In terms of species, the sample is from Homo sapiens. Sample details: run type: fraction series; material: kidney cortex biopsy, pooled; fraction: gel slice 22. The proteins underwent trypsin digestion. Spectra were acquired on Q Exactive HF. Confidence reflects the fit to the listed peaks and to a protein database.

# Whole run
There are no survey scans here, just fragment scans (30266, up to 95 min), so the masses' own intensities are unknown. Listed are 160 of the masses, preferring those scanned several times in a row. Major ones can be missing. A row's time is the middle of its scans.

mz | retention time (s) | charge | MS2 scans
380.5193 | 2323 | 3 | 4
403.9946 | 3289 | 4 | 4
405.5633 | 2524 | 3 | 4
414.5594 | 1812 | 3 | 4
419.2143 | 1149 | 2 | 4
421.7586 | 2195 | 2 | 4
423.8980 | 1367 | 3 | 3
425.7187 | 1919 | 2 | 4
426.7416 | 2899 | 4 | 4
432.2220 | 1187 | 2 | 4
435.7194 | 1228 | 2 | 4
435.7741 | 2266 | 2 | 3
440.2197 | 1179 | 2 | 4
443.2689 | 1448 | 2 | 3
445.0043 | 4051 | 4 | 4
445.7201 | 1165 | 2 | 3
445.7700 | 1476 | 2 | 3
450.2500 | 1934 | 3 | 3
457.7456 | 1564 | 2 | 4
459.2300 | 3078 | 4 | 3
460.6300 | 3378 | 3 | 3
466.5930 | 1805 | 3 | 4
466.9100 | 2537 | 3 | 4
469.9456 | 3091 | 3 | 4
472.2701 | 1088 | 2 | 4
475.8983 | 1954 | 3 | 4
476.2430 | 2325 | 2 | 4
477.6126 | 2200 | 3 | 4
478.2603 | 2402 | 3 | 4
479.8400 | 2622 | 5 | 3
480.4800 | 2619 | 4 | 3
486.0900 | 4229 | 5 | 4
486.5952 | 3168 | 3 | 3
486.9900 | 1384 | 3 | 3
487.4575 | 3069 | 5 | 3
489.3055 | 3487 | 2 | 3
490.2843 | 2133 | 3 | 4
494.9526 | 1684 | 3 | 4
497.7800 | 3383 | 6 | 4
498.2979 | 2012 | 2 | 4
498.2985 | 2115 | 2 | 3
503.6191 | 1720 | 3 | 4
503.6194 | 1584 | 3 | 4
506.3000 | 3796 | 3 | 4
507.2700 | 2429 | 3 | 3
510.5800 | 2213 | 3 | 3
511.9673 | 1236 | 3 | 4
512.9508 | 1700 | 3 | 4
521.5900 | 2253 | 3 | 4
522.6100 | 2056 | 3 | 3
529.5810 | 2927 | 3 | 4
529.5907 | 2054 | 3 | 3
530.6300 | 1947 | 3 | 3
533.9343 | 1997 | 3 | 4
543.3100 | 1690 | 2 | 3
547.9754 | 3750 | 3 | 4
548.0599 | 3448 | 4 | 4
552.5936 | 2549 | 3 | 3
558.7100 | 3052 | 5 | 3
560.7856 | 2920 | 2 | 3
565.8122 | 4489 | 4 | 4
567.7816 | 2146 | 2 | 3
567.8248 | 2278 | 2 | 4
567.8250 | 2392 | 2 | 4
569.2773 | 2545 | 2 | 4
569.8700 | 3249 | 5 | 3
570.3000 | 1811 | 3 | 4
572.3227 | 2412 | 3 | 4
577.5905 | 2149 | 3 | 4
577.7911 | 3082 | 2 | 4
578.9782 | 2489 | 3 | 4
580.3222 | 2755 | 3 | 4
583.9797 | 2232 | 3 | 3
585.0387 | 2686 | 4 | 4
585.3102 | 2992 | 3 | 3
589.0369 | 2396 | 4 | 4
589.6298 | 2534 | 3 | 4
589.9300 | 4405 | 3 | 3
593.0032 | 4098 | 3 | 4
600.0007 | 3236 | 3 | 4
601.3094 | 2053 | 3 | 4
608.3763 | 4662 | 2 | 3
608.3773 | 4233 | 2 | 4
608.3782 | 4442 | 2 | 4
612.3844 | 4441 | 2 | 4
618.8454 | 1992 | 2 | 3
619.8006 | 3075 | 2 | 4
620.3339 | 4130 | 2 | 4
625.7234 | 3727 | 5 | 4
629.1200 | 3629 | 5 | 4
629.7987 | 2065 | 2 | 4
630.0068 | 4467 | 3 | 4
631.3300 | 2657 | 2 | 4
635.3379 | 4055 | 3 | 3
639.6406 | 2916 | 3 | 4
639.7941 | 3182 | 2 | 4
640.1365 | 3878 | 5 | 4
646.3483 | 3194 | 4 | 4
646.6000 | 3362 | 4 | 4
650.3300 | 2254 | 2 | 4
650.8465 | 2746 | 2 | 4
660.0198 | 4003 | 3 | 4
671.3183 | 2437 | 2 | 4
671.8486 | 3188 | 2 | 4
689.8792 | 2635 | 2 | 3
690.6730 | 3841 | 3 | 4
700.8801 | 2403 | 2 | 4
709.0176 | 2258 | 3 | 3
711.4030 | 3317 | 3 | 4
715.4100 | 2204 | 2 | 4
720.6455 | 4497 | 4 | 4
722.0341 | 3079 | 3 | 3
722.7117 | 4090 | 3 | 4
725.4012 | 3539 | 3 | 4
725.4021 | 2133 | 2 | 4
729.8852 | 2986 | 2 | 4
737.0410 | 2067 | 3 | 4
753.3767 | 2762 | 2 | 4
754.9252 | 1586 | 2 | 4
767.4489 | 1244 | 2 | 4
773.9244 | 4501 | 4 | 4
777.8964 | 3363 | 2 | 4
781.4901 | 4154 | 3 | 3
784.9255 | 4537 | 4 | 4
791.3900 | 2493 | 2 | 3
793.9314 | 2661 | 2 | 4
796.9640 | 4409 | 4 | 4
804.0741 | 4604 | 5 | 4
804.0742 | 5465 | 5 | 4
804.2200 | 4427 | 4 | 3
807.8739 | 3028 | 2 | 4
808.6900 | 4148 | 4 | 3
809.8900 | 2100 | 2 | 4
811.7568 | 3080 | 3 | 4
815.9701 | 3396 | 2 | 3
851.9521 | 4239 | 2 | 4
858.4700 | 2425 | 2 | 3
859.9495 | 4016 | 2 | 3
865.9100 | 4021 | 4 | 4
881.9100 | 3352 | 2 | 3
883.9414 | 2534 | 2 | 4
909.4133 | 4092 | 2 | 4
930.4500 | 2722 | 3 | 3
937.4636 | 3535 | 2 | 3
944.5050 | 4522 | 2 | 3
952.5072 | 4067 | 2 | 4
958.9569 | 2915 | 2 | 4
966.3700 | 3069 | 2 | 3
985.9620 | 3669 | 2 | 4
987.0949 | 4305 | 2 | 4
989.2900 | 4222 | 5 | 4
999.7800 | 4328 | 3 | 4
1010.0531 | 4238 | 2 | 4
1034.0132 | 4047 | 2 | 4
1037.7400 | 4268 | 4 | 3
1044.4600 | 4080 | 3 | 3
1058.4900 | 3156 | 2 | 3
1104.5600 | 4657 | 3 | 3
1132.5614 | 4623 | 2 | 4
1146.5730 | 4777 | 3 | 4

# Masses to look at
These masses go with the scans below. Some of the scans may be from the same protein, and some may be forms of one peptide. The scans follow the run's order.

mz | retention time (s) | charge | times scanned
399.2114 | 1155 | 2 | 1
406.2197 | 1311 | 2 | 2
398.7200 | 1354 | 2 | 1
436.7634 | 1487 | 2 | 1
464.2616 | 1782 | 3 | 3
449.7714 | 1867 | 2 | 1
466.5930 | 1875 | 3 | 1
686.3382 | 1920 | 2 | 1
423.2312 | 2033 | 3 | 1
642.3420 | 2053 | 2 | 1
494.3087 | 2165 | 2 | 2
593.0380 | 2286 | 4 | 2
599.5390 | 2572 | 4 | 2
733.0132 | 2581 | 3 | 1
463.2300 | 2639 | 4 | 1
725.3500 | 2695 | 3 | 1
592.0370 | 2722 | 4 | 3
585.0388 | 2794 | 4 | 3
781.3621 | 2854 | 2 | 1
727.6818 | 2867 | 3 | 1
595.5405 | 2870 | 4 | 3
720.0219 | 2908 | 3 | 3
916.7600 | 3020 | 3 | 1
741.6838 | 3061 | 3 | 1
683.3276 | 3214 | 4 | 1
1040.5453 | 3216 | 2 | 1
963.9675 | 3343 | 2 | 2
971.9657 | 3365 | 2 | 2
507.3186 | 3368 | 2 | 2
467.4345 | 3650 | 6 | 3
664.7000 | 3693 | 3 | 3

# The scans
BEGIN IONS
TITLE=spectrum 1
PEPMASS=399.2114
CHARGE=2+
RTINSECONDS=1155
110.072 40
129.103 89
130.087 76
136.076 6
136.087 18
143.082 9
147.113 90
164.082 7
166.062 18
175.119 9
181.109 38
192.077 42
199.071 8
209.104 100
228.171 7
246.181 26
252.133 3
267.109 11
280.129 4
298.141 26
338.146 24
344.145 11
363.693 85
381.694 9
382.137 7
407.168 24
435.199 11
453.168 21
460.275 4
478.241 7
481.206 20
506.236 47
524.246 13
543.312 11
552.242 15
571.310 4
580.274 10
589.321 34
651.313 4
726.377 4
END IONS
First choice: AHES[Formyl]VVK - 85%
Protein: Cytochrome c oxidase subunit 4 isoform 1, mitochondrial (COX4I1, P13073)
Fragment assignments: {"209.104": "b2", "147.113": "y1", "129.103": "y1-18", "363.693": "y6^2", "130.087": "y1-17", "110.072": "immonium H", "181.109": "a2", "589.321": "y5", "246.181": "y2", "338.146": "b3", "481.206": "int HES[Formyl]V", "552.242": "b5", "524.246": "a5", "344.145": "int ES[Formyl]V", "267.109": "int HE", "228.171": "y2-18", "382.137": "int HES[Formyl]", "460.275": "y4", "571.310": "y5-18", "726.377": "y6", "651.313": "b6"}

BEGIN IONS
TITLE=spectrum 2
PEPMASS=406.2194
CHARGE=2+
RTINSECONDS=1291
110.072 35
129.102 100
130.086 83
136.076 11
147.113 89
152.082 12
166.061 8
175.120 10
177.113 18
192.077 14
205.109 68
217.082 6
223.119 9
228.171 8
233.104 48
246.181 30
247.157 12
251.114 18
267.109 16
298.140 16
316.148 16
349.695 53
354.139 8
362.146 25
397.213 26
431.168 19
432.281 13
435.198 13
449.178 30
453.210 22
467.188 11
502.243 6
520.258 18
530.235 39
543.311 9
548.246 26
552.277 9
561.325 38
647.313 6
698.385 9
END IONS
First choice: [Acetyl]-AHESVVK - 90%
Protein: Cytochrome c oxidase subunit 4 isoform 1, mitochondrial (COX4I1, P13073)
Fragment assignments: {"129.102": "y1-18", "147.113": "y1", "130.086": "y1-17", "349.695": "y6^2", "233.104": "b2-18", "561.325": "y5", "110.072": "immonium H", "449.178": "b4-18", "246.181": "y2", "548.246": "b5-18", "397.213": "precursor-18^2", "362.146": "b3-18", "453.210": "int HESV", "251.114": "b2", "267.109": "int HE", "298.140": "int ESV-18", "316.148": "int ESV", "432.281": "y4", "467.188": "b4", "698.385": "y6", "543.311": "y5-18", "223.119": "a2", "354.139": "int HES", "228.171": "y2-18", "217.082": "int ES", "647.313": "b6-18"}

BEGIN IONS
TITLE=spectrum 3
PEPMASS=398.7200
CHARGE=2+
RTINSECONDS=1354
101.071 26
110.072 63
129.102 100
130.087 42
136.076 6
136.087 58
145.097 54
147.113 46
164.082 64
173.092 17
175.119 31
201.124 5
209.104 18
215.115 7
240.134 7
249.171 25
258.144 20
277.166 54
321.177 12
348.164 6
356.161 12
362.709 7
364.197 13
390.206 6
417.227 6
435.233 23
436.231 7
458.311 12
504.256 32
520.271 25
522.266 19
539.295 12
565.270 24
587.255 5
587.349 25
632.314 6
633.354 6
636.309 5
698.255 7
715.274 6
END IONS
First choice: [Delta:H(2)C(2)]-HLSASQK - 85%
Protein: Cytochrome c oxidase subunit 4 isoform 1, mitochondrial (COX4I1, P13073)
Fragment assignments: {"129.102": "y1-18", "164.082": "b1", "110.072": "immonium H", "136.087": "a1", "277.166": "b2", "147.113": "y1", "130.087": "y1-17", "504.256": "b5-18", "101.071": "immonium Q", "520.271": "y5", "249.171": "a2", "435.233": "b4", "258.144": "y2-17", "522.266": "b5", "364.197": "b3", "390.206": "precursor-17^2", "417.227": "b4-18", "633.354": "y6", "632.314": "b6-18", "201.124": "int LS"}

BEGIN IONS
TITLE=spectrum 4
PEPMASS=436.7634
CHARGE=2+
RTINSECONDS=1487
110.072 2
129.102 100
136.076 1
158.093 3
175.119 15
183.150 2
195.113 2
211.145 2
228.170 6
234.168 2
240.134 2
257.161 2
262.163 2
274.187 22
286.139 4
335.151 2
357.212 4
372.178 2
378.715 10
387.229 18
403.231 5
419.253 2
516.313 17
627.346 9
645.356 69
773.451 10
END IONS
First choice: VKELEVR - 99%
Protein: NADH dehydrogenase [ubiquinone] 1 beta subcomplex subunit 5, mitochondrial (NDUFB5, O43674) (or a close relative)
Fragment assignments: {"645.356": "y5", "274.187": "y2", "387.229": "y6^2", "516.313": "y4", "175.119": "y1", "773.451": "y6", "378.715": "y6-17^2", "627.346": "y5-18", "228.170": "b2", "403.231": "y3", "357.212": "b3", "158.093": "y1-17", "257.161": "y2-17", "211.145": "b2-17", "372.178": "int ELE"}

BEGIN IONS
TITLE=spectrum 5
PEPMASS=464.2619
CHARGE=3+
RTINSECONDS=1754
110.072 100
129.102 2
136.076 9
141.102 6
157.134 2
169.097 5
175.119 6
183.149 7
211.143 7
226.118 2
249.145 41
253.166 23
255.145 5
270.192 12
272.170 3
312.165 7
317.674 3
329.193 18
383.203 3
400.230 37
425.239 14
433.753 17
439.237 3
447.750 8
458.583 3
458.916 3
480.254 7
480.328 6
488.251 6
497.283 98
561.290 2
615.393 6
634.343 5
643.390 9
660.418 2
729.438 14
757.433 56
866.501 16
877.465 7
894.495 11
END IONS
First choice: LRPLYNHPAGPR - 99%
Protein: Mitochondrial pyruvate carrier 2 (MPC2, O95563)
Fragment assignments: {"110.072": "immonium H", "497.283": "y5", "757.433": "b6", "249.145": "y5^2", "400.230": "y4", "253.166": "b2-17", "329.193": "y3", "866.501": "a7", "729.438": "a6", "270.192": "b2", "894.495": "b7", "643.390": "b5", "136.076": "immonium Y", "447.750": "b7^2", "877.465": "b7-17", "312.165": "y3-17", "211.143": "int PL", "183.149": "int PL-28", "480.254": "y5-17", "175.119": "y1", "141.102": "int PA-28", "488.251": "int PLYN", "615.393": "a5", "480.328": "b4", "634.343": "y6", "255.145": "y2-17", "169.097": "int PA", "383.203": "y4-17", "439.237": "b7-17^2", "317.674": "y6^2", "458.916": "precursor-17^3 iso1", "458.583": "precursor-17^3", "272.170": "y2", "561.290": "y10^2", "226.118": "int PAG"}

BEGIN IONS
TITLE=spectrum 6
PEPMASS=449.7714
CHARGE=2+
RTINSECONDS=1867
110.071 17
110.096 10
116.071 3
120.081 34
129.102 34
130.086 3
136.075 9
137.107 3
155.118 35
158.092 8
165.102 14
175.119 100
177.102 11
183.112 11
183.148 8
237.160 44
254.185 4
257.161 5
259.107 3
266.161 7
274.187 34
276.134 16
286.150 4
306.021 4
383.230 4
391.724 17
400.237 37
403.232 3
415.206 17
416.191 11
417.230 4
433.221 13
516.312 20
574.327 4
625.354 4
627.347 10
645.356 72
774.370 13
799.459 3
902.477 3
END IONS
First choice: unidentified

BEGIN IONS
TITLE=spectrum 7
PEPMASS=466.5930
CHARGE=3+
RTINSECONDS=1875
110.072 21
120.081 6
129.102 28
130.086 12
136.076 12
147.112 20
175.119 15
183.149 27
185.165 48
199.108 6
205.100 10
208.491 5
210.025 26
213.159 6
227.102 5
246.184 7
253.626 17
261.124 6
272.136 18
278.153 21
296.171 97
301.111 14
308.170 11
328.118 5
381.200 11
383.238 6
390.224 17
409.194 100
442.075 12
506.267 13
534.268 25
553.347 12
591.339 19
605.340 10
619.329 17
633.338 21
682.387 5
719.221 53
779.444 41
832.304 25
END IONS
First choice: RDHPLPEVAHVK - 99%
Protein: Cytochrome c oxidase subunit 4 isoform 1, mitochondrial (COX4I1, P13073)
Fragment assignments: {"409.194": "b3", "779.444": "y7", "129.102": "y1-18", "534.268": "int PEVAH", "110.072": "immonium H", "633.338": "int PEVAHV", "147.112": "y1", "591.339": "a5", "272.136": "b2", "390.224": "y7^2", "619.329": "b5", "253.626": "b4^2", "553.347": "y5", "130.086": "y1-17", "308.170": "int VAH", "381.200": "a3", "205.100": "b3^2", "246.184": "y2", "383.238": "y3", "682.387": "y6"}

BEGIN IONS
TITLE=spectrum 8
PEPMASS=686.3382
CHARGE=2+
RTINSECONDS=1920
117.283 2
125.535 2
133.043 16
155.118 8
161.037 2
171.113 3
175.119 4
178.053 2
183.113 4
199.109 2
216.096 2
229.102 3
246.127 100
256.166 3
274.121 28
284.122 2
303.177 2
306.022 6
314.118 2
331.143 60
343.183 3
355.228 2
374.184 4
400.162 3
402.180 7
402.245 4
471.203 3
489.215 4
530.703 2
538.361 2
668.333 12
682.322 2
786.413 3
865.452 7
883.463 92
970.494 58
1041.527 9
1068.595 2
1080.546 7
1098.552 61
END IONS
First choice: C[Carbamidomethyl]LGASPTPGEVQR - 99%
Protein: Calmodulin-like protein 4 (CALML4, Q96GE6)
Fragment assignments: {"246.127": "a2", "883.463": "y8", "1098.552": "y11", "331.143": "b3", "970.494": "y9", "274.121": "b2", "133.043": "a1", "668.333": "y6-17", "1041.527": "y10", "402.180": "b4", "865.452": "y8-18", "1080.546": "y11-18", "175.119": "y1", "374.184": "a4", "402.245": "y3", "489.215": "b5", "471.203": "b5-18", "786.413": "y7", "171.113": "int LG", "343.183": "y6^2", "303.177": "y2", "284.122": "int PGE", "199.109": "int PT", "216.096": "int GAS"}

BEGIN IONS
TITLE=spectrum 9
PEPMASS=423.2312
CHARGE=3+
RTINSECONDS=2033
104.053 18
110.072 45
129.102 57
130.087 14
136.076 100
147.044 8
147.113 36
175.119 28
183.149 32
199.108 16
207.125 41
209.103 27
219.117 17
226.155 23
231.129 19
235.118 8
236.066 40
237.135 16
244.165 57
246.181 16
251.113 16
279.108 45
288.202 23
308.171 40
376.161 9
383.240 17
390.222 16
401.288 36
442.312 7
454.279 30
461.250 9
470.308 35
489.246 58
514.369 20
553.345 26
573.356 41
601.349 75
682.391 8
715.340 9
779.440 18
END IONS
Compared with scan 7, this peptide measures about 130.09 Da lighter. Shared peaks include that scan's y1, y2, y3, y5, y6, y7 and y7^2. Shifted by that mass: that scan's b3 to 279.108 (b2 here), b5 to 489.246 (b4 here).
First choice: [Delta:H(2)C(2)]-DHPLPEVAHVK - 80%
Protein: Cytochrome c oxidase subunit 4 isoform 1, mitochondrial (COX4I1, P13073), if the peptide is right
Fragment assignments: {"489.246": "b4", "129.102": "y1-18", "279.108": "b2", "110.072": "immonium H", "308.171": "int VAH", "147.113": "y1", "454.279": "y4", "553.345": "y5", "779.440": "y7", "383.240": "y3", "390.222": "y7^2", "251.113": "a2", "246.181": "y2", "130.087": "y1-17", "461.250": "a4", "376.161": "b3", "715.340": "b6", "682.391": "y6"}

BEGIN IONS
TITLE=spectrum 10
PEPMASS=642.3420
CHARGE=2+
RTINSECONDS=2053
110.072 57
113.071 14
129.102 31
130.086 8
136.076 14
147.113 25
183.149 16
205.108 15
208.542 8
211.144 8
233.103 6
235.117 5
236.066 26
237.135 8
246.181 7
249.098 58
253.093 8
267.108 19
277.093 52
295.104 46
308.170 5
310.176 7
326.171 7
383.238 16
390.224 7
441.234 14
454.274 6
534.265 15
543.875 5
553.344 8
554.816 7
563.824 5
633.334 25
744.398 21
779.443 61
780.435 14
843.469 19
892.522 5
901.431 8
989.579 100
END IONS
Relative to scan 7, this peptide measures about 114.09 Da lighter. Shared peaks include that scan's y1, y2, y3, y5, y7 and y7^2. Moved by the same mass: that scan's b3 to 295.104 (b2 here).
First choice: [Acetyl]-DHPLPEVAHVK - 85%
Protein: Cytochrome c oxidase subunit 4 isoform 1, mitochondrial (COX4I1, P13073)
Fragment assignments: {"989.579": "y9", "779.443": "y7", "110.072": "immonium H", "277.093": "b2-18", "295.104": "b2", "129.102": "y1-18", "633.334": "precursor-18^2", "147.113": "y1", "267.108": "a2", "383.238": "y3", "183.149": "int PL-28", "534.265": "int PEVAH", "211.144": "int PL", "237.135": "int HV", "901.431": "b8", "553.344": "y5", "130.086": "y1-17", "554.816": "y10-18^2", "390.224": "y7^2", "326.171": "int PEV", "246.181": "y2", "454.274": "y4", "235.117": "int HP", "892.522": "y8", "563.824": "y10^2", "308.170": "int VAH"}

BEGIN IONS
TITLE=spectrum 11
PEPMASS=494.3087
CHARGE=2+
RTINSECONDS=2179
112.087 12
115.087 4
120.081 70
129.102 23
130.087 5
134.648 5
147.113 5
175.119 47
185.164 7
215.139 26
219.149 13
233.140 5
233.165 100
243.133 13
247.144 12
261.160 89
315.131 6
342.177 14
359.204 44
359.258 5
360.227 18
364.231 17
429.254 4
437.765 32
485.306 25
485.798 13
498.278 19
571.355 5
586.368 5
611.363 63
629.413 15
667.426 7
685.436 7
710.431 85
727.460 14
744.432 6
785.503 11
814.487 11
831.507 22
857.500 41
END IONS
First choice: LFVIRPSR - 95%
Protein: NADH dehydrogenase [ubiquinone] 1 beta subcomplex subunit 5, mitochondrial (NDUFB5, O43674)
Fragment assignments: {"233.165": "a2", "261.160": "b2", "710.431": "y6-17", "120.081": "immonium F", "611.363": "y5-17", "175.119": "y1", "359.204": "y3", "857.500": "y7-17", "437.765": "y7^2", "485.306": "precursor-18^2", "498.278": "y4-17", "360.227": "b3", "364.231": "y6^2", "629.413": "b5", "727.460": "y6", "342.177": "y3-17", "219.149": "int FV-28", "485.798": "precursor-17^2", "112.087": "immonium R-17", "247.144": "int FV", "429.254": "y7-17^2"}

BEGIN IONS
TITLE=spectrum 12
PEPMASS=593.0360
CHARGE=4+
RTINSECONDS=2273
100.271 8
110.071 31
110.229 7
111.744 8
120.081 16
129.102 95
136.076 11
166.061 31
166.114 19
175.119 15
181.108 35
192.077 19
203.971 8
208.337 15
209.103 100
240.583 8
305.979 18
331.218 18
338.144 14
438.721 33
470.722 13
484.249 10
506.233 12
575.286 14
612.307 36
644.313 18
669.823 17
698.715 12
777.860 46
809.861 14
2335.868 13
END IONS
First choice: AHESVVKSEDFSLP[Oxidation]AYM[Oxidation]DRR - 35%
Protein: Cytochrome c oxidase subunit 4 isoform 1, mitochondrial (COX4I1, P13073), if the peptide is right
Fragment assignments: {"209.103": "b2", "777.860": "y13-64^2", "612.307": "y10-64^2", "181.108": "a2", "438.721": "y7-64^2", "110.071": "immonium H", "166.114": "y2^2", "644.313": "y10^2", "331.218": "y2", "120.081": "immonium F", "175.119": "y1", "809.861": "y13^2", "338.144": "b3", "470.722": "y7^2", "506.233": "b5-18", "136.076": "immonium Y", "484.249": "b9^2"}

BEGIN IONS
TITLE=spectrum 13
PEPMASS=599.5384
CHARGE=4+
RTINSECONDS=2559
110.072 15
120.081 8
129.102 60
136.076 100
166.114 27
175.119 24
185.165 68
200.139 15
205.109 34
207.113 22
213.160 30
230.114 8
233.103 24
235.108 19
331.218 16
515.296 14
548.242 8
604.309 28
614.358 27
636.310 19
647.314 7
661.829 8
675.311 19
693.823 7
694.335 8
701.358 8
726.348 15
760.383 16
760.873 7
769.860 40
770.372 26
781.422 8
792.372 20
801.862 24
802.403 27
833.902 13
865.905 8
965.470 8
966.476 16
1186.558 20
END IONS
First choice: [Acetyl]-AHESVVKSEDFSLPAYM[Oxidation]DRR - 35%
Protein: Cytochrome c oxidase subunit 4 isoform 1, mitochondrial (COX4I1, P13073), if the peptide is right
Fragment assignments: {"136.076": "immonium Y", "769.860": "y13-64^2", "166.114": "y2^2", "175.119": "y1", "801.862": "y13^2", "233.103": "b2-18", "331.218": "y2", "110.072": "immonium H", "865.905": "y14^2", "661.829": "y11-64^2", "548.242": "b5-18", "120.081": "immonium F", "693.823": "y11^2", "647.314": "b6-18"}

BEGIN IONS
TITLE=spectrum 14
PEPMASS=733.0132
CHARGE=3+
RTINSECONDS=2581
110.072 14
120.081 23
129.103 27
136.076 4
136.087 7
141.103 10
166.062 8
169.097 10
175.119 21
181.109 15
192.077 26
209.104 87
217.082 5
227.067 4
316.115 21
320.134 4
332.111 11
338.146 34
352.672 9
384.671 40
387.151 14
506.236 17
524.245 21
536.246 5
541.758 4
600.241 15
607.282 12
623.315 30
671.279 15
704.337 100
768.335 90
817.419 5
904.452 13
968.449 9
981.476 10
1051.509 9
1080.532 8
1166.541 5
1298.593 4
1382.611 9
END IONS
First choice: AHESVVKSEDFSLPAYM[Oxidation]DR - 99%
Protein: Cytochrome c oxidase subunit 4 isoform 1, mitochondrial (COX4I1, P13073)
Fragment assignments: {"704.337": "y6-64", "768.335": "y6", "209.104": "b2", "384.671": "y6^2", "338.146": "b3", "623.315": "b6", "120.081": "immonium F", "175.119": "y1", "524.245": "b5", "506.236": "b5-18", "671.279": "y5", "181.109": "a2", "600.241": "y4", "110.072": "immonium H", "904.452": "y8-64", "607.282": "y5-64", "332.111": "int SED", "141.103": "int PA-28", "169.097": "int PA", "352.672": "y6-64^2", "968.449": "y8", "1166.541": "y10-64", "217.082": "int ES", "536.246": "y4-64", "817.419": "y7-64", "541.758": "b10^2", "320.134": "b3-18", "1298.593": "b12-18", "136.076": "immonium Y"}

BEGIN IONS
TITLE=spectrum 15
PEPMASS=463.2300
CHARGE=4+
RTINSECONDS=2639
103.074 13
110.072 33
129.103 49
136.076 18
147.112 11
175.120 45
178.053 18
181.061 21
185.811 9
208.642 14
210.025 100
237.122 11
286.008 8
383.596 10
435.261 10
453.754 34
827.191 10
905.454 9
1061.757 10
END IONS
First choice: no reliable match

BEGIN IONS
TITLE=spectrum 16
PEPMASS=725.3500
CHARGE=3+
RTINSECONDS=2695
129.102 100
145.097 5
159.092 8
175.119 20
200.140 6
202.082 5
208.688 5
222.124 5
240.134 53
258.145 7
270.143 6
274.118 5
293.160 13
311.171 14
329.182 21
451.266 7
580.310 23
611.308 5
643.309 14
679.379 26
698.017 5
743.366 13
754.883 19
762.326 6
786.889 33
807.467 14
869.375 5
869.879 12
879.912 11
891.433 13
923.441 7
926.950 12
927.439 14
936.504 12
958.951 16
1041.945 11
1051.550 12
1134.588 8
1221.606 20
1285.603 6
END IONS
First choice: EKASWSSLSM[Oxidation]DEKVELYR - 99%
Protein: Cytochrome c oxidase subunit 4 isoform 1, mitochondrial (COX4I1, P13073)
Fragment assignments: {"240.134": "b2-18", "786.889": "y13^2", "679.379": "y5", "580.310": "y4", "329.182": "b3", "1221.606": "y10-64", "175.119": "y1", "754.883": "y13-64^2", "958.951": "y16^2", "807.467": "y6", "643.309": "y10^2", "311.171": "b3-18", "743.366": "y12^2", "891.433": "y15-64^2", "1051.550": "y8", "936.504": "y7", "879.912": "y14^2", "159.092": "immonium W", "451.266": "y3", "258.145": "b2", "923.441": "y15^2", "1285.603": "y10", "200.140": "int KA", "274.118": "int SW", "611.308": "y10-64^2"}

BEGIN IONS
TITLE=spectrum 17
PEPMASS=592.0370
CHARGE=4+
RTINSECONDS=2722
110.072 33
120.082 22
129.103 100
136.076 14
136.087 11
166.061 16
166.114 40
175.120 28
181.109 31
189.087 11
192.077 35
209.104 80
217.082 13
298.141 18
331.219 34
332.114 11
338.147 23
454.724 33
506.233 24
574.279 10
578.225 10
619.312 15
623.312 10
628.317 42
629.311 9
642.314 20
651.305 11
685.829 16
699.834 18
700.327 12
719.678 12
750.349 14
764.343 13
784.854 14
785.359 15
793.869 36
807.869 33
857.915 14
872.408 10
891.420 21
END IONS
Relative to scan 1, this peptide measures about 1567.71 Da heavier. Recurring here: that scan's b2, b3 and b6.
First choice: AHES[Formyl]VVKSEDFSLPAYMDRR - 75%; else AHESVVKS[Formyl]EDFSLPAYMDRR - 5%
Positional isomers that this scan does not fully resolve.
Protein: Cytochrome c oxidase subunit 4 isoform 1, mitochondrial (COX4I1, P13073), if the peptide is right
Fragment assignments under the best match: {"209.104": "b2", "628.317": "y10^2", "166.114": "y2^2", "793.869": "y13^2", "331.219": "y2", "110.072": "immonium H", "454.724": "y7^2", "181.109": "a2", "175.120": "y1", "338.147": "b3", "120.082": "immonium F", "891.420": "y7-17", "685.829": "y11^2", "619.312": "y10-18^2", "785.359": "y13-17^2", "750.349": "y12^2", "136.076": "immonium Y", "857.915": "y14^2", "217.082": "int SE", "719.678": "y18^3", "651.305": "b6", "189.087": "int SE-28", "578.225": "int PAYMD", "574.279": "y19^4", "623.312": "a6"}

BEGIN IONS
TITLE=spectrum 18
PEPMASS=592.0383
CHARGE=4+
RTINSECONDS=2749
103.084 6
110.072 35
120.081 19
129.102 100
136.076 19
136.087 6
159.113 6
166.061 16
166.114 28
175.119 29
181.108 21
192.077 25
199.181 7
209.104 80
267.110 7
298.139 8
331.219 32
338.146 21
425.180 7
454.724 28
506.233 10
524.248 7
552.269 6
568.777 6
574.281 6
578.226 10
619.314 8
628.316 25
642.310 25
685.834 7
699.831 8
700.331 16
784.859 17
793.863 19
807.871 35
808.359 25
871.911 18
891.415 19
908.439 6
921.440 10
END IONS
Compared with scan 14, this peptide measures about 168.11 Da heavier. Shared peaks include scan 14's b2, b3, b5 and y1.
First choice: AHESVVKSEDFS[Formyl]LPAYMDRR - 70%; else AHESVVKS[Formyl]EDFSLPAYMDRR - 15%
Positional isomers that this scan does not fully resolve.
Protein: Cytochrome c oxidase subunit 4 isoform 1, mitochondrial (COX4I1, P13073)
Fragment assignments under the best match: {"209.104": "b2", "110.072": "immonium H", "807.871": "y13^2", "331.219": "y2", "175.119": "y1", "454.724": "y7^2", "166.114": "y2^2", "642.310": "y10^2", "338.146": "b3", "181.108": "a2", "891.415": "y7-17", "136.076": "immonium Y", "120.081": "immonium F", "871.911": "y14^2", "506.233": "b5-18", "578.226": "int PAYMD", "921.440": "y15^2", "699.831": "y11^2", "267.110": "int HE", "524.248": "b5", "425.180": "b4", "574.281": "y19^4", "568.777": "y9^2", "908.439": "y7"}

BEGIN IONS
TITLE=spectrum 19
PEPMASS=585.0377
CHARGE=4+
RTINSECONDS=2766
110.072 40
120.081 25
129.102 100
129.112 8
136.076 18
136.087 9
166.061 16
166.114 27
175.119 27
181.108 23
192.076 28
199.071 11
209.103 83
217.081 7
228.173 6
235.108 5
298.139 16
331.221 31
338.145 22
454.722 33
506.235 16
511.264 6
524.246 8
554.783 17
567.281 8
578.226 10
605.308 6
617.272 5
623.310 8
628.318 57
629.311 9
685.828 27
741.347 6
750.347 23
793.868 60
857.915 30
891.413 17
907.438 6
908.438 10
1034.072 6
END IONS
Compared with scan 14, this peptide measures about 140.10 Da heavier. The peaks in common include scan 14's b2, b3, b5, b6 and y1. Shifted by that mass, divided by the ion's charge: that scan's y6 to 908.438 (y7 here), y6^2 to 454.722 (y7^2 here).
First choice: AHESVVKSEDFSLPAYMDRR - 99%
Protein: Cytochrome c oxidase subunit 4 isoform 1, mitochondrial (COX4I1, P13073)
Fragment assignments: {"209.103": "b2", "793.868": "y13^2", "628.318": "y10^2", "110.072": "immonium H", "454.722": "y7^2", "331.221": "y2", "857.915": "y14^2", "166.114": "y2^2", "175.119": "y1", "685.828": "y11^2", "120.081": "immonium F", "181.108": "a2", "750.347": "y12^2", "338.145": "b3", "136.076": "immonium Y", "891.413": "y7-17", "554.783": "y9^2", "506.235": "b5-18", "199.071": "int ES-18", "908.438": "y7", "578.226": "int PAYMD", "524.246": "b5", "567.281": "y19^4", "129.112": "immonium R", "623.310": "b6", "217.081": "int ES", "907.438": "y15^2", "511.264": "y8^2", "228.173": "int VK", "605.308": "y15^3", "741.347": "y12-18^2", "235.108": "int FS"}

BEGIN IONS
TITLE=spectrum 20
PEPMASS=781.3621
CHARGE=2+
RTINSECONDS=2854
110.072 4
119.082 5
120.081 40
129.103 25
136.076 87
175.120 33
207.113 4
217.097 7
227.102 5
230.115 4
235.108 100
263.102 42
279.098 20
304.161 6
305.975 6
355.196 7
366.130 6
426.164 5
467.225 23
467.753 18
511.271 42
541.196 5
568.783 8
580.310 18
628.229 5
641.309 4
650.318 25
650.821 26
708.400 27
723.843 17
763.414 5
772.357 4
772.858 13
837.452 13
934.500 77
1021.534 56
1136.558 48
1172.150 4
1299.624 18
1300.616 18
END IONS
First choice: N[Deamidated]FYDSPEKIYER - 99%
Protein: NADH dehydrogenase [ubiquinone] 1 beta subcomplex subunit 5, mitochondrial (NDUFB5, O43674)
Fragment assignments: {"235.108": "a2", "136.076": "immonium Y", "934.500": "y7", "1021.534": "y8", "1136.558": "y9", "511.271": "y8^2", "263.102": "b2", "120.081": "immonium F", "175.120": "y1", "708.400": "y5", "650.821": "y10^2 iso1", "650.318": "y10^2", "467.225": "y3", "279.098": "int YD", "580.310": "y4", "1300.616": "y10 iso1", "467.753": "y7^2", "1299.624": "y10", "723.843": "y11^2", "772.858": "precursor-17^2", "837.452": "y6", "568.783": "y9^2", "355.196": "int PEK", "366.130": "int YDS", "304.161": "y2", "227.102": "int PE", "541.196": "b4", "628.229": "b5", "426.164": "b3", "772.357": "precursor-18^2", "641.309": "y10-18^2"}

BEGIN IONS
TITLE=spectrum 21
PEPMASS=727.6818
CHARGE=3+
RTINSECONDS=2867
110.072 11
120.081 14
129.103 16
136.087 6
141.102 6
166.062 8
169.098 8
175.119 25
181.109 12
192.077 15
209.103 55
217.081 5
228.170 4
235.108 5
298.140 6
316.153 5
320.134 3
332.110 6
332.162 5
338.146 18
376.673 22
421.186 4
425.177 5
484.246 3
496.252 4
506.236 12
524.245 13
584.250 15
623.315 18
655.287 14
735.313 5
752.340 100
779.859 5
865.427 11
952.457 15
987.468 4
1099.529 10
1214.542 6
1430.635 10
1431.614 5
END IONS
Relative to scan 14, this peptide measures about 15.99 Da lighter. Shared peaks include that scan's b2, b3, b5, b6 and y1. Moved by the same mass, divided by the ion's charge: that scan's y4 to 584.250, y5 to 655.287, y6 to 752.340, y6^2 to 376.673, y8 to 952.457.
First choice: AHESVVKSEDFSLPAYMDR - 99%
Protein: Cytochrome c oxidase subunit 4 isoform 1, mitochondrial (COX4I1, P13073)
Fragment assignments: {"752.340": "y6", "209.103": "b2", "175.119": "y1", "376.673": "y6^2", "623.315": "b6", "338.146": "b3", "952.457": "y8", "584.250": "y4", "655.287": "y5", "120.081": "immonium F", "524.245": "b5", "506.236": "b5-18", "181.109": "a2", "865.427": "y7", "110.072": "immonium H", "1430.635": "y12", "1099.529": "y9", "169.098": "int PA", "298.140": "int ESV-18", "332.110": "int SED", "141.102": "int PA-28", "1214.542": "y10", "235.108": "int FS", "425.177": "b4", "316.153": "int ESV", "779.859": "y13^2", "217.081": "int ES", "332.162": "int PAY", "735.313": "y6-17", "228.170": "int VK", "496.252": "a5", "421.186": "y3", "484.246": "b9^2", "320.134": "b3-18"}

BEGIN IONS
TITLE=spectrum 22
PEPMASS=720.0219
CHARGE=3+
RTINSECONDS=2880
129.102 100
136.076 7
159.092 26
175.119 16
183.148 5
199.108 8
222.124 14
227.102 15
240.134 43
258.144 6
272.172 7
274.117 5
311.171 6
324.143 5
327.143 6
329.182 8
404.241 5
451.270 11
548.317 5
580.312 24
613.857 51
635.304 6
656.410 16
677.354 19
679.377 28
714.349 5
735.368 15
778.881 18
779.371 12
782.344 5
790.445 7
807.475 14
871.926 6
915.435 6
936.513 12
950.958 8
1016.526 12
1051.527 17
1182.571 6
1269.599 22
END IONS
Relative to scan 16, the neutral mass is about 15.98 Da lighter. The peaks in common include scan 16's b3, y1, y3, y4, y5, y6, y7 and y8. Shifted by that mass, divided by the ion's charge: scan 16's y10 to 1269.599, y10^2 to 635.304, y12^2 to 735.368, y13^2 to 778.881, y14^2 to 871.926.
First choice: EKASWSSLSMDEKVELYR - 99%
Protein: Cytochrome c oxidase subunit 4 isoform 1, mitochondrial (COX4I1, P13073)
Fragment assignments: {"240.134": "b2-18", "679.377": "y5", "159.092": "immonium W", "580.312": "y4", "1269.599": "y10", "778.881": "y13^2", "1051.527": "y8", "175.119": "y1", "735.368": "y12^2", "807.475": "y6", "936.513": "y7", "451.270": "y3", "329.182": "b3", "950.958": "y16^2", "136.076": "immonium Y", "790.445": "y6-17", "258.144": "b2", "311.171": "b3-18", "915.435": "y15^2", "871.926": "y14^2", "1182.571": "y9", "635.304": "y10^2", "714.349": "precursor-17^3", "404.241": "y6^2", "274.117": "int SW"}

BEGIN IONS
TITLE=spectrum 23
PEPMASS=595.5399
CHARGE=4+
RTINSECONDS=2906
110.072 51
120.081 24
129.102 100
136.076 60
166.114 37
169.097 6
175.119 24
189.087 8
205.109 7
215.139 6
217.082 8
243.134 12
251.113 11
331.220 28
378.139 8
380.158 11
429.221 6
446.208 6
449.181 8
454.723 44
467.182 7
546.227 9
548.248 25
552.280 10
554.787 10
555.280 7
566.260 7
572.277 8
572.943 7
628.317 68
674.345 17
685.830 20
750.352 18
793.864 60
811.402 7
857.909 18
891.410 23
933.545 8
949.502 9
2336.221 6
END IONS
Compared with scan 19, the neutral mass is about 42.01 Da heavier. The peaks in common include that scan's y2^2, y7^2, y9^2, y10^2, y11^2, y12^2, y13^2 and y14^2. Shifted by that mass: that scan's b2 to 251.113, b3 to 380.158, b5 to 566.260.
First choice: [Acetyl]-AHESVVKSEDFSLPAYMDRR - 90%
Protein: Cytochrome c oxidase subunit 4 isoform 1, mitochondrial (COX4I1, P13073)
Fragment assignments: {"628.317": "y10^2", "793.864": "y13^2", "136.076": "immonium Y", "110.072": "immonium H", "454.723": "y7^2", "166.114": "y2^2", "331.220": "y2", "548.248": "b5-18", "175.119": "y1", "120.081": "immonium F", "891.410": "y7-17", "685.830": "y11^2", "857.909": "y14^2", "750.352": "y12^2", "251.113": "b2", "380.158": "b3", "554.787": "y9^2", "572.277": "y14^3", "449.181": "b4-18", "189.087": "int ES-28", "217.082": "int ES", "811.402": "y6", "467.182": "b4", "566.260": "b5", "169.097": "int PA", "429.221": "y3-17", "446.208": "y7-17^2"}

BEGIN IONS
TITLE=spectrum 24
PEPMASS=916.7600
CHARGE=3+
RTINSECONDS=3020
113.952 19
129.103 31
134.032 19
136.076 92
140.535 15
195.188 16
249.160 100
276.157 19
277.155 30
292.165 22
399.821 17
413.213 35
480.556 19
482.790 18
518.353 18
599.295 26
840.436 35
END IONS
First choice: YIYKGFESPSDN[Deamidated]SSAM[Oxidation]LLQWHEK selected as M+1 - 45%; else YIYKGFESPSDNSSAM[Oxidation]LLQWHEK selected as M+2 - 10%
Either deamidation, or the instrument picked a heavier isotope.
Protein: Actin-related protein 2/3 complex subunit 5 (ARPC5, O15511), if the peptide is right
Fragment assignments under the best match: {"249.160": "a2", "136.076": "immonium Y", "840.436": "y6", "413.213": "y3", "129.103": "y1-18", "277.155": "b2", "599.295": "y4", "292.165": "int YK", "276.157": "y2"}

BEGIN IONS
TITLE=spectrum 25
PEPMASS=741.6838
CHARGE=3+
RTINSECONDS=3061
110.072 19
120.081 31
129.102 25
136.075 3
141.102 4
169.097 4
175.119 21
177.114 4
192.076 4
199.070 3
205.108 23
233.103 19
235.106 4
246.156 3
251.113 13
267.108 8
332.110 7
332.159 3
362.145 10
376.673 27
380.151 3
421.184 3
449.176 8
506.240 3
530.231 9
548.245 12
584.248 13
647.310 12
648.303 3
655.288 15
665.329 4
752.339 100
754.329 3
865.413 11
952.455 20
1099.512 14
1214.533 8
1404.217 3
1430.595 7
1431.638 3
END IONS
Against scan 21, the neutral mass is about 42.01 Da heavier. Shared peaks include that scan's y4, y5, y6, y6^2, y7, y8, y9 and y10. Shifted by that mass: that scan's b2 to 251.113, b3 to 380.151, b6 to 665.329.
First choice: [Acetyl]-AHESVVKSEDFSLPAYMDR - 90%
Protein: Cytochrome c oxidase subunit 4 isoform 1, mitochondrial (COX4I1, P13073)
Fragment assignments: {"752.339": "y6", "120.081": "immonium F", "376.673": "y6^2", "175.119": "y1", "952.455": "y8", "110.072": "immonium H", "233.103": "b2-18", "655.288": "y5", "1099.512": "y9", "251.113": "b2", "584.248": "y4", "647.310": "b6-18", "548.245": "b5-18", "865.413": "y7", "362.145": "b3-18", "267.108": "int HE", "449.176": "b4-18", "1214.533": "y10", "332.110": "int SED", "235.106": "int FS", "169.097": "int PA", "665.329": "b6", "141.102": "int PA-28", "421.184": "y3", "332.159": "int PAY", "136.075": "immonium Y", "380.151": "b3"}

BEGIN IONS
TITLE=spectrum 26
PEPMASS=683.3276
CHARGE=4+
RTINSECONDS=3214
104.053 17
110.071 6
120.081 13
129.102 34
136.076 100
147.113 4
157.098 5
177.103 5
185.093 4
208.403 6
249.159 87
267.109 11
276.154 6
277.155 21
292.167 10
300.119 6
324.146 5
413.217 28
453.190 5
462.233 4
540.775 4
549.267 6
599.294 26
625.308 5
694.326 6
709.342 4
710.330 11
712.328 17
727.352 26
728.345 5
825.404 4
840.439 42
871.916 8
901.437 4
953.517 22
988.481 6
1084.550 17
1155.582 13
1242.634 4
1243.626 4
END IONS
First choice: YIYKGFESPSDNSSAMLLQWHEK - 99%
Protein: Actin-related protein 2/3 complex subunit 5 (ARPC5, O15511)
Fragment assignments: {"136.076": "immonium Y", "249.159": "a2", "840.439": "y6", "129.102": "y1-18", "413.217": "y3", "599.294": "y4", "727.352": "y5", "953.517": "y7", "277.155": "b2", "104.053": "immonium M", "1084.550": "y8", "120.081": "immonium F", "1155.582": "y9", "710.330": "y5-17", "267.109": "int HE", "292.167": "int YK", "871.916": "y15^2", "988.481": "b8", "110.071": "immonium H", "549.267": "y14^3", "300.119": "int PSD", "276.154": "y2", "324.146": "int WH", "157.098": "int SP-28", "453.190": "int WHE", "1243.626": "y10 iso1", "709.342": "y5-18", "901.437": "b7", "185.093": "int SP", "1242.634": "y10", "462.233": "int KGFE", "147.113": "y1"}

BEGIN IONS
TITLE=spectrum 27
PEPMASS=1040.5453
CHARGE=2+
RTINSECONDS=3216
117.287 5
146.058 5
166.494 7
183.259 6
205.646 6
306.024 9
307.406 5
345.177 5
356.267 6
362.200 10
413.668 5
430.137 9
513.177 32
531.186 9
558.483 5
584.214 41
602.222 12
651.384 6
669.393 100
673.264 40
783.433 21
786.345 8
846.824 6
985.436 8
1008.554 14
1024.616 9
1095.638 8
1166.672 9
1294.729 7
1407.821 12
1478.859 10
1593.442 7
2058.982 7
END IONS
First choice: [Gln->pyro-Glu]-QGNM[Oxidation]TAALQAALKNPPINTK - 99%
Protein: Actin-related protein 2/3 complex subunit 5 (ARPC5, O15511)
Fragment assignments: {"669.393": "y6", "584.214": "b6-18", "673.264": "b7", "513.177": "b5-18", "783.433": "y7", "602.222": "b6", "1407.821": "y13", "362.200": "y3", "1478.859": "y14", "1166.672": "y11", "430.137": "b4", "531.186": "b5", "1024.616": "y9", "786.345": "b8", "985.436": "b10", "1095.638": "y10", "1294.729": "y12", "651.384": "y6-18", "345.177": "y3-17"}

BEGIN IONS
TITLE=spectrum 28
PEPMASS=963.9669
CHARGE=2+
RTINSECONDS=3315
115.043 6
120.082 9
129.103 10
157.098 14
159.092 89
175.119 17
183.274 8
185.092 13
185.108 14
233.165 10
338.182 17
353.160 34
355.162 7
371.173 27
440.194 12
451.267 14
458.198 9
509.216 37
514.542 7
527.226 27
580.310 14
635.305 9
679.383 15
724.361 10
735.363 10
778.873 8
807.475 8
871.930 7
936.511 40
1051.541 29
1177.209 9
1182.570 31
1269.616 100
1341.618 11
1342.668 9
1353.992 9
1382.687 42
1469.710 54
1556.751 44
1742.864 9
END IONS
Compared with scan 22, this peptide measures about 231.12 Da lighter. Recurring here: scan 22's y7, y8, y9, y10, y10^2, y12^2, y13^2 and y14^2.
First choice: [Delta:H(2)C(2)]-ASWSSLSMDEKVELYR - 85%
Protein: Cytochrome c oxidase subunit 4 isoform 1, mitochondrial (COX4I1, P13073)
Fragment assignments: {"1269.616": "y10", "159.092": "immonium W", "1469.710": "y12", "1556.751": "y13", "1382.687": "y11", "936.511": "y7", "353.160": "b3-18", "1182.570": "y9", "1051.541": "y8", "527.226": "b5-18", "371.173": "b3", "175.119": "y1", "338.182": "y2", "679.383": "y5", "157.098": "a2", "451.267": "y3", "580.310": "y4", "185.092": "b2", "440.194": "b4-18", "735.363": "y12^2", "635.305": "y10^2", "1742.864": "y14", "458.198": "b4", "807.475": "y6", "778.873": "y13^2", "871.930": "y14^2"}

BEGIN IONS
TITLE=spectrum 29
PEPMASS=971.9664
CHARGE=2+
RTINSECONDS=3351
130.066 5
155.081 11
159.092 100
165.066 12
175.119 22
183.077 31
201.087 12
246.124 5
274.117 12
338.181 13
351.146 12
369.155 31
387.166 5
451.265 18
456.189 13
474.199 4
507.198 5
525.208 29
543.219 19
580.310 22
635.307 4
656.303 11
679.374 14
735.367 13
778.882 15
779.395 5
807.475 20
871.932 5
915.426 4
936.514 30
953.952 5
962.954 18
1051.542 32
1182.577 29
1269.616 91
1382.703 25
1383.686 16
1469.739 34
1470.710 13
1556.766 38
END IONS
Relative to scan 28, this peptide measures about 16.00 Da heavier. The peaks in common include that scan's y10, y10^2, y11, y12, y12^2, y13, y13^2 and y14^2. Moved by the same mass: that scan's b2 to 201.087, b3 to 387.166, b4 to 474.199.
First choice: [Acetyl]-ASWSSLSMDEKVELYR - 85%
Protein: Cytochrome c oxidase subunit 4 isoform 1, mitochondrial (COX4I1, P13073)
Fragment assignments: {"159.092": "immonium W", "1269.616": "y10", "1556.766": "y13", "1469.739": "y12", "1051.542": "y8", "183.077": "b2-18", "369.155": "b3-18", "936.514": "y7", "1182.577": "y9", "1382.703": "y11", "580.310": "y4", "175.119": "y1", "807.475": "y6", "543.219": "b5-18", "451.265": "y3", "962.954": "precursor-18^2", "778.882": "y13^2", "679.374": "y5", "338.181": "y2", "735.367": "y12^2", "456.189": "b4-18", "201.087": "b2", "274.117": "int SW", "656.303": "b6-18", "871.932": "y14^2", "387.166": "b3", "246.124": "int SW-28", "915.426": "y15^2", "474.199": "b4", "635.307": "y10^2"}

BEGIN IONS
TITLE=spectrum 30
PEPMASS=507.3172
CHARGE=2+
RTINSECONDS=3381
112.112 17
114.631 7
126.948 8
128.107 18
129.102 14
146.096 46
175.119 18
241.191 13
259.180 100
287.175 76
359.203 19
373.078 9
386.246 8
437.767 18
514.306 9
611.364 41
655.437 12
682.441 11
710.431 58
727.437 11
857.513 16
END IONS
Compared with scan 11, this peptide measures about 26.02 Da heavier. Shared peaks include that scan's y1, y3 and y7^2. Moved by the same mass: that scan's b2 to 287.175, b3 to 386.246, b5 to 655.437.
First choice: [Delta:H(2)C(2)]-LFVIRPSR - 85%
Protein: NADH dehydrogenase [ubiquinone] 1 beta subcomplex subunit 5, mitochondrial (NDUFB5, O43674)
Fragment assignments: {"259.180": "a2", "287.175": "b2", "710.431": "y6-17", "611.364": "y5-17", "359.203": "y3", "437.767": "y7^2", "175.119": "y1", "112.112": "a1", "857.513": "y7-17", "655.437": "b5", "386.246": "b3"}

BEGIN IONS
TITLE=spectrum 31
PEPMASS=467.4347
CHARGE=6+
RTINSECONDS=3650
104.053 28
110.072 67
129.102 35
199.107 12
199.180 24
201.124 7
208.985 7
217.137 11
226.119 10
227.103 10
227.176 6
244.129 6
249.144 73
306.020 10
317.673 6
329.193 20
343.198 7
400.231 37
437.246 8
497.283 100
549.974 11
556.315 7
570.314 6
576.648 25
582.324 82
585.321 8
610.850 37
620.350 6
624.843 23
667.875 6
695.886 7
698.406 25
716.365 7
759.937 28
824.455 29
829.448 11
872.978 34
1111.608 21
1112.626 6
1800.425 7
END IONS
Against scan 5, the neutral mass is about 1408.80 Da heavier. Shared peaks include scan 5's y3, y4, y5, y5^2 and y6^2.
First choice: LLDKVELMLPEKLRPLYNHPAGPR - 90%
Protein: Mitochondrial pyruvate carrier 2 (MPC2, O95563)
Fragment assignments: {"497.283": "y5", "582.324": "y15^3", "249.144": "y5^2", "110.072": "immonium H", "400.231": "y4", "872.978": "y15^2", "824.455": "y14^2", "104.053": "immonium M", "759.937": "y13^2", "698.406": "b6", "199.180": "a2", "329.193": "y3", "199.107": "int PE-28", "549.974": "y14^3", "227.103": "int PE", "226.119": "int PAG", "343.198": "int DKV", "695.886": "y12^2", "227.176": "b2", "244.129": "int DK", "317.673": "y6^2"}

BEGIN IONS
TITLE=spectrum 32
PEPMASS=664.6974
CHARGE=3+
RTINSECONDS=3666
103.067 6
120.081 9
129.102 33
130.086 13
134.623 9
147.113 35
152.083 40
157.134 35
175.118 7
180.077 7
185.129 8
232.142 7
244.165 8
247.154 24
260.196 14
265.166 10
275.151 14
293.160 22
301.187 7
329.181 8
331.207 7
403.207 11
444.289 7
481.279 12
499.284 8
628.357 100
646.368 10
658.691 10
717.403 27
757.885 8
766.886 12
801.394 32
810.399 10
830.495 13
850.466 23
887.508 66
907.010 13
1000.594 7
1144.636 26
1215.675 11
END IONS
First choice: [Acetyl]-HLQLAIRGDEELDSLIK - 35%
Protein: Histone H2A.Z (H2AZ1, P0C0S5) (or a close relative), if the peptide is right
Fragment assignments: {"152.083": "a1", "147.113": "y1", "129.102": "y1-18", "801.394": "b14-18^2", "850.466": "y15^2", "293.160": "b2", "275.151": "b2-18", "260.196": "y2", "907.010": "y16^2", "130.086": "y1-17", "766.886": "b13^2", "403.207": "b3-18", "658.691": "precursor-18^3", "810.399": "b14^2", "265.166": "a2", "757.885": "b13-18^2", "180.077": "b1"}

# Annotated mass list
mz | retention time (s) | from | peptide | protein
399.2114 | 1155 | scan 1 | AHES[Formyl]VVK | COX4I1
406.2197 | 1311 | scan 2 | [Acetyl]-AHESVVK | COX4I1
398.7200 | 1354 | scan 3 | [Delta:H(2)C(2)]-HLSASQK | COX4I1
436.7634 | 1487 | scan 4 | VKELEVR | NDUFB5 (or a close relative)
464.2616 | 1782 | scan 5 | LRPLYNHPAGPR | MPC2
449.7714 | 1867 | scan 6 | unlabelled | -
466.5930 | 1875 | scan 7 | RDHPLPEVAHVK | COX4I1
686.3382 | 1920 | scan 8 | C[Carbamidomethyl]LGASPTPGEVQR | CALML4
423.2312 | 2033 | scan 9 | [Delta:H(2)C(2)]-DHPLPEVAHVK (uncertain) | COX4I1, if the peptide is right
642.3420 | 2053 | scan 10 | [Acetyl]-DHPLPEVAHVK | COX4I1
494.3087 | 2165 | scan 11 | LFVIRPSR | NDUFB5
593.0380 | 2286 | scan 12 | AHESVVKSEDFSLP[Oxidation]AYM[Oxidation]DRR (only a guess) | COX4I1, if the peptide is right
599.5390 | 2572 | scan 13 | [Acetyl]-AHESVVKSEDFSLPAYM[Oxidation]DRR (only a guess) | COX4I1, if the peptide is right
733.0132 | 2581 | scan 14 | AHESVVKSEDFSLPAYM[Oxidation]DR | COX4I1
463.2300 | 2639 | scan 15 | unlabelled | -
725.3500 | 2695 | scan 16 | EKASWSSLSM[Oxidation]DEKVELYR | COX4I1
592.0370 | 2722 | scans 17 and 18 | AHES[Formyl]VVKSEDFSLPAYMDRR (uncertain) | COX4I1, if the peptide is right
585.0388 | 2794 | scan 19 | AHESVVKSEDFSLPAYMDRR | COX4I1
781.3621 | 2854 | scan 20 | N[Deamidated]FYDSPEKIYER | NDUFB5
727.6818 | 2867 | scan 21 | AHESVVKSEDFSLPAYMDR | COX4I1
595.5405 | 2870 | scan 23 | [Acetyl]-AHESVVKSEDFSLPAYMDRR | COX4I1
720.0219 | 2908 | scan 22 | EKASWSSLSMDEKVELYR | COX4I1
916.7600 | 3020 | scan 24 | YIYKGFESPSDN[Deamidated]SSAM[Oxidation]LLQWHEK selected as M+1 (only a guess) | ARPC5, if the peptide is right
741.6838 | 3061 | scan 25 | [Acetyl]-AHESVVKSEDFSLPAYMDR | COX4I1
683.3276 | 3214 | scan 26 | YIYKGFESPSDNSSAMLLQWHEK | ARPC5
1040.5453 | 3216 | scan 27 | [Gln->pyro-Glu]-QGNM[Oxidation]TAALQAALKNPPINTK | ARPC5
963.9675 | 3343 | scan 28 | [Delta:H(2)C(2)]-ASWSSLSMDEKVELYR | COX4I1
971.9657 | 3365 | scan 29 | [Acetyl]-ASWSSLSMDEKVELYR | COX4I1
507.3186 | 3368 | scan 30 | [Delta:H(2)C(2)]-LFVIRPSR | NDUFB5
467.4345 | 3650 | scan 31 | LLDKVELMLPEKLRPLYNHPAGPR | MPC2
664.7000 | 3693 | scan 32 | [Acetyl]-HLQLAIRGDEELDSLIK (only a guess) | H2AZ1 (or a close relative), if the peptide is right

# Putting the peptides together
- Scans 1, 2, 3, 7, 10, 14, 16, 18, 19, 21, 22, 23, 25, 28 and 29: 8 peptides of Cytochrome c oxidase subunit 4 isoform 1, mitochondrial (COX4I1, P13073). These scans cover residues 23-60 and 66-83 of its 169 residues. Scans 9, 12, 13 and 17 may belong here too.
- Scans 4, 11, 20 and 30: 3 peptides of NADH dehydrogenase [ubiquinone] 1 beta subcomplex subunit 5, mitochondrial (NDUFB5, O43674). These scans cover residues 54-61, 124-135 and 151-157 of its 189 residues. 1 of the peptides could also come from a close relative.
- Scans 5 and 31: 2 peptides of Mitochondrial pyruvate carrier 2 (MPC2, O95563). These scans cover residues 16-39 of its 127 residues.
- Scans 26 and 27: 2 peptides of Actin-related protein 2/3 complex subunit 5 (ARPC5, O15511). These scans cover residues 48-67 and 109-131 of its 151 residues. Scan 24 may belong here too.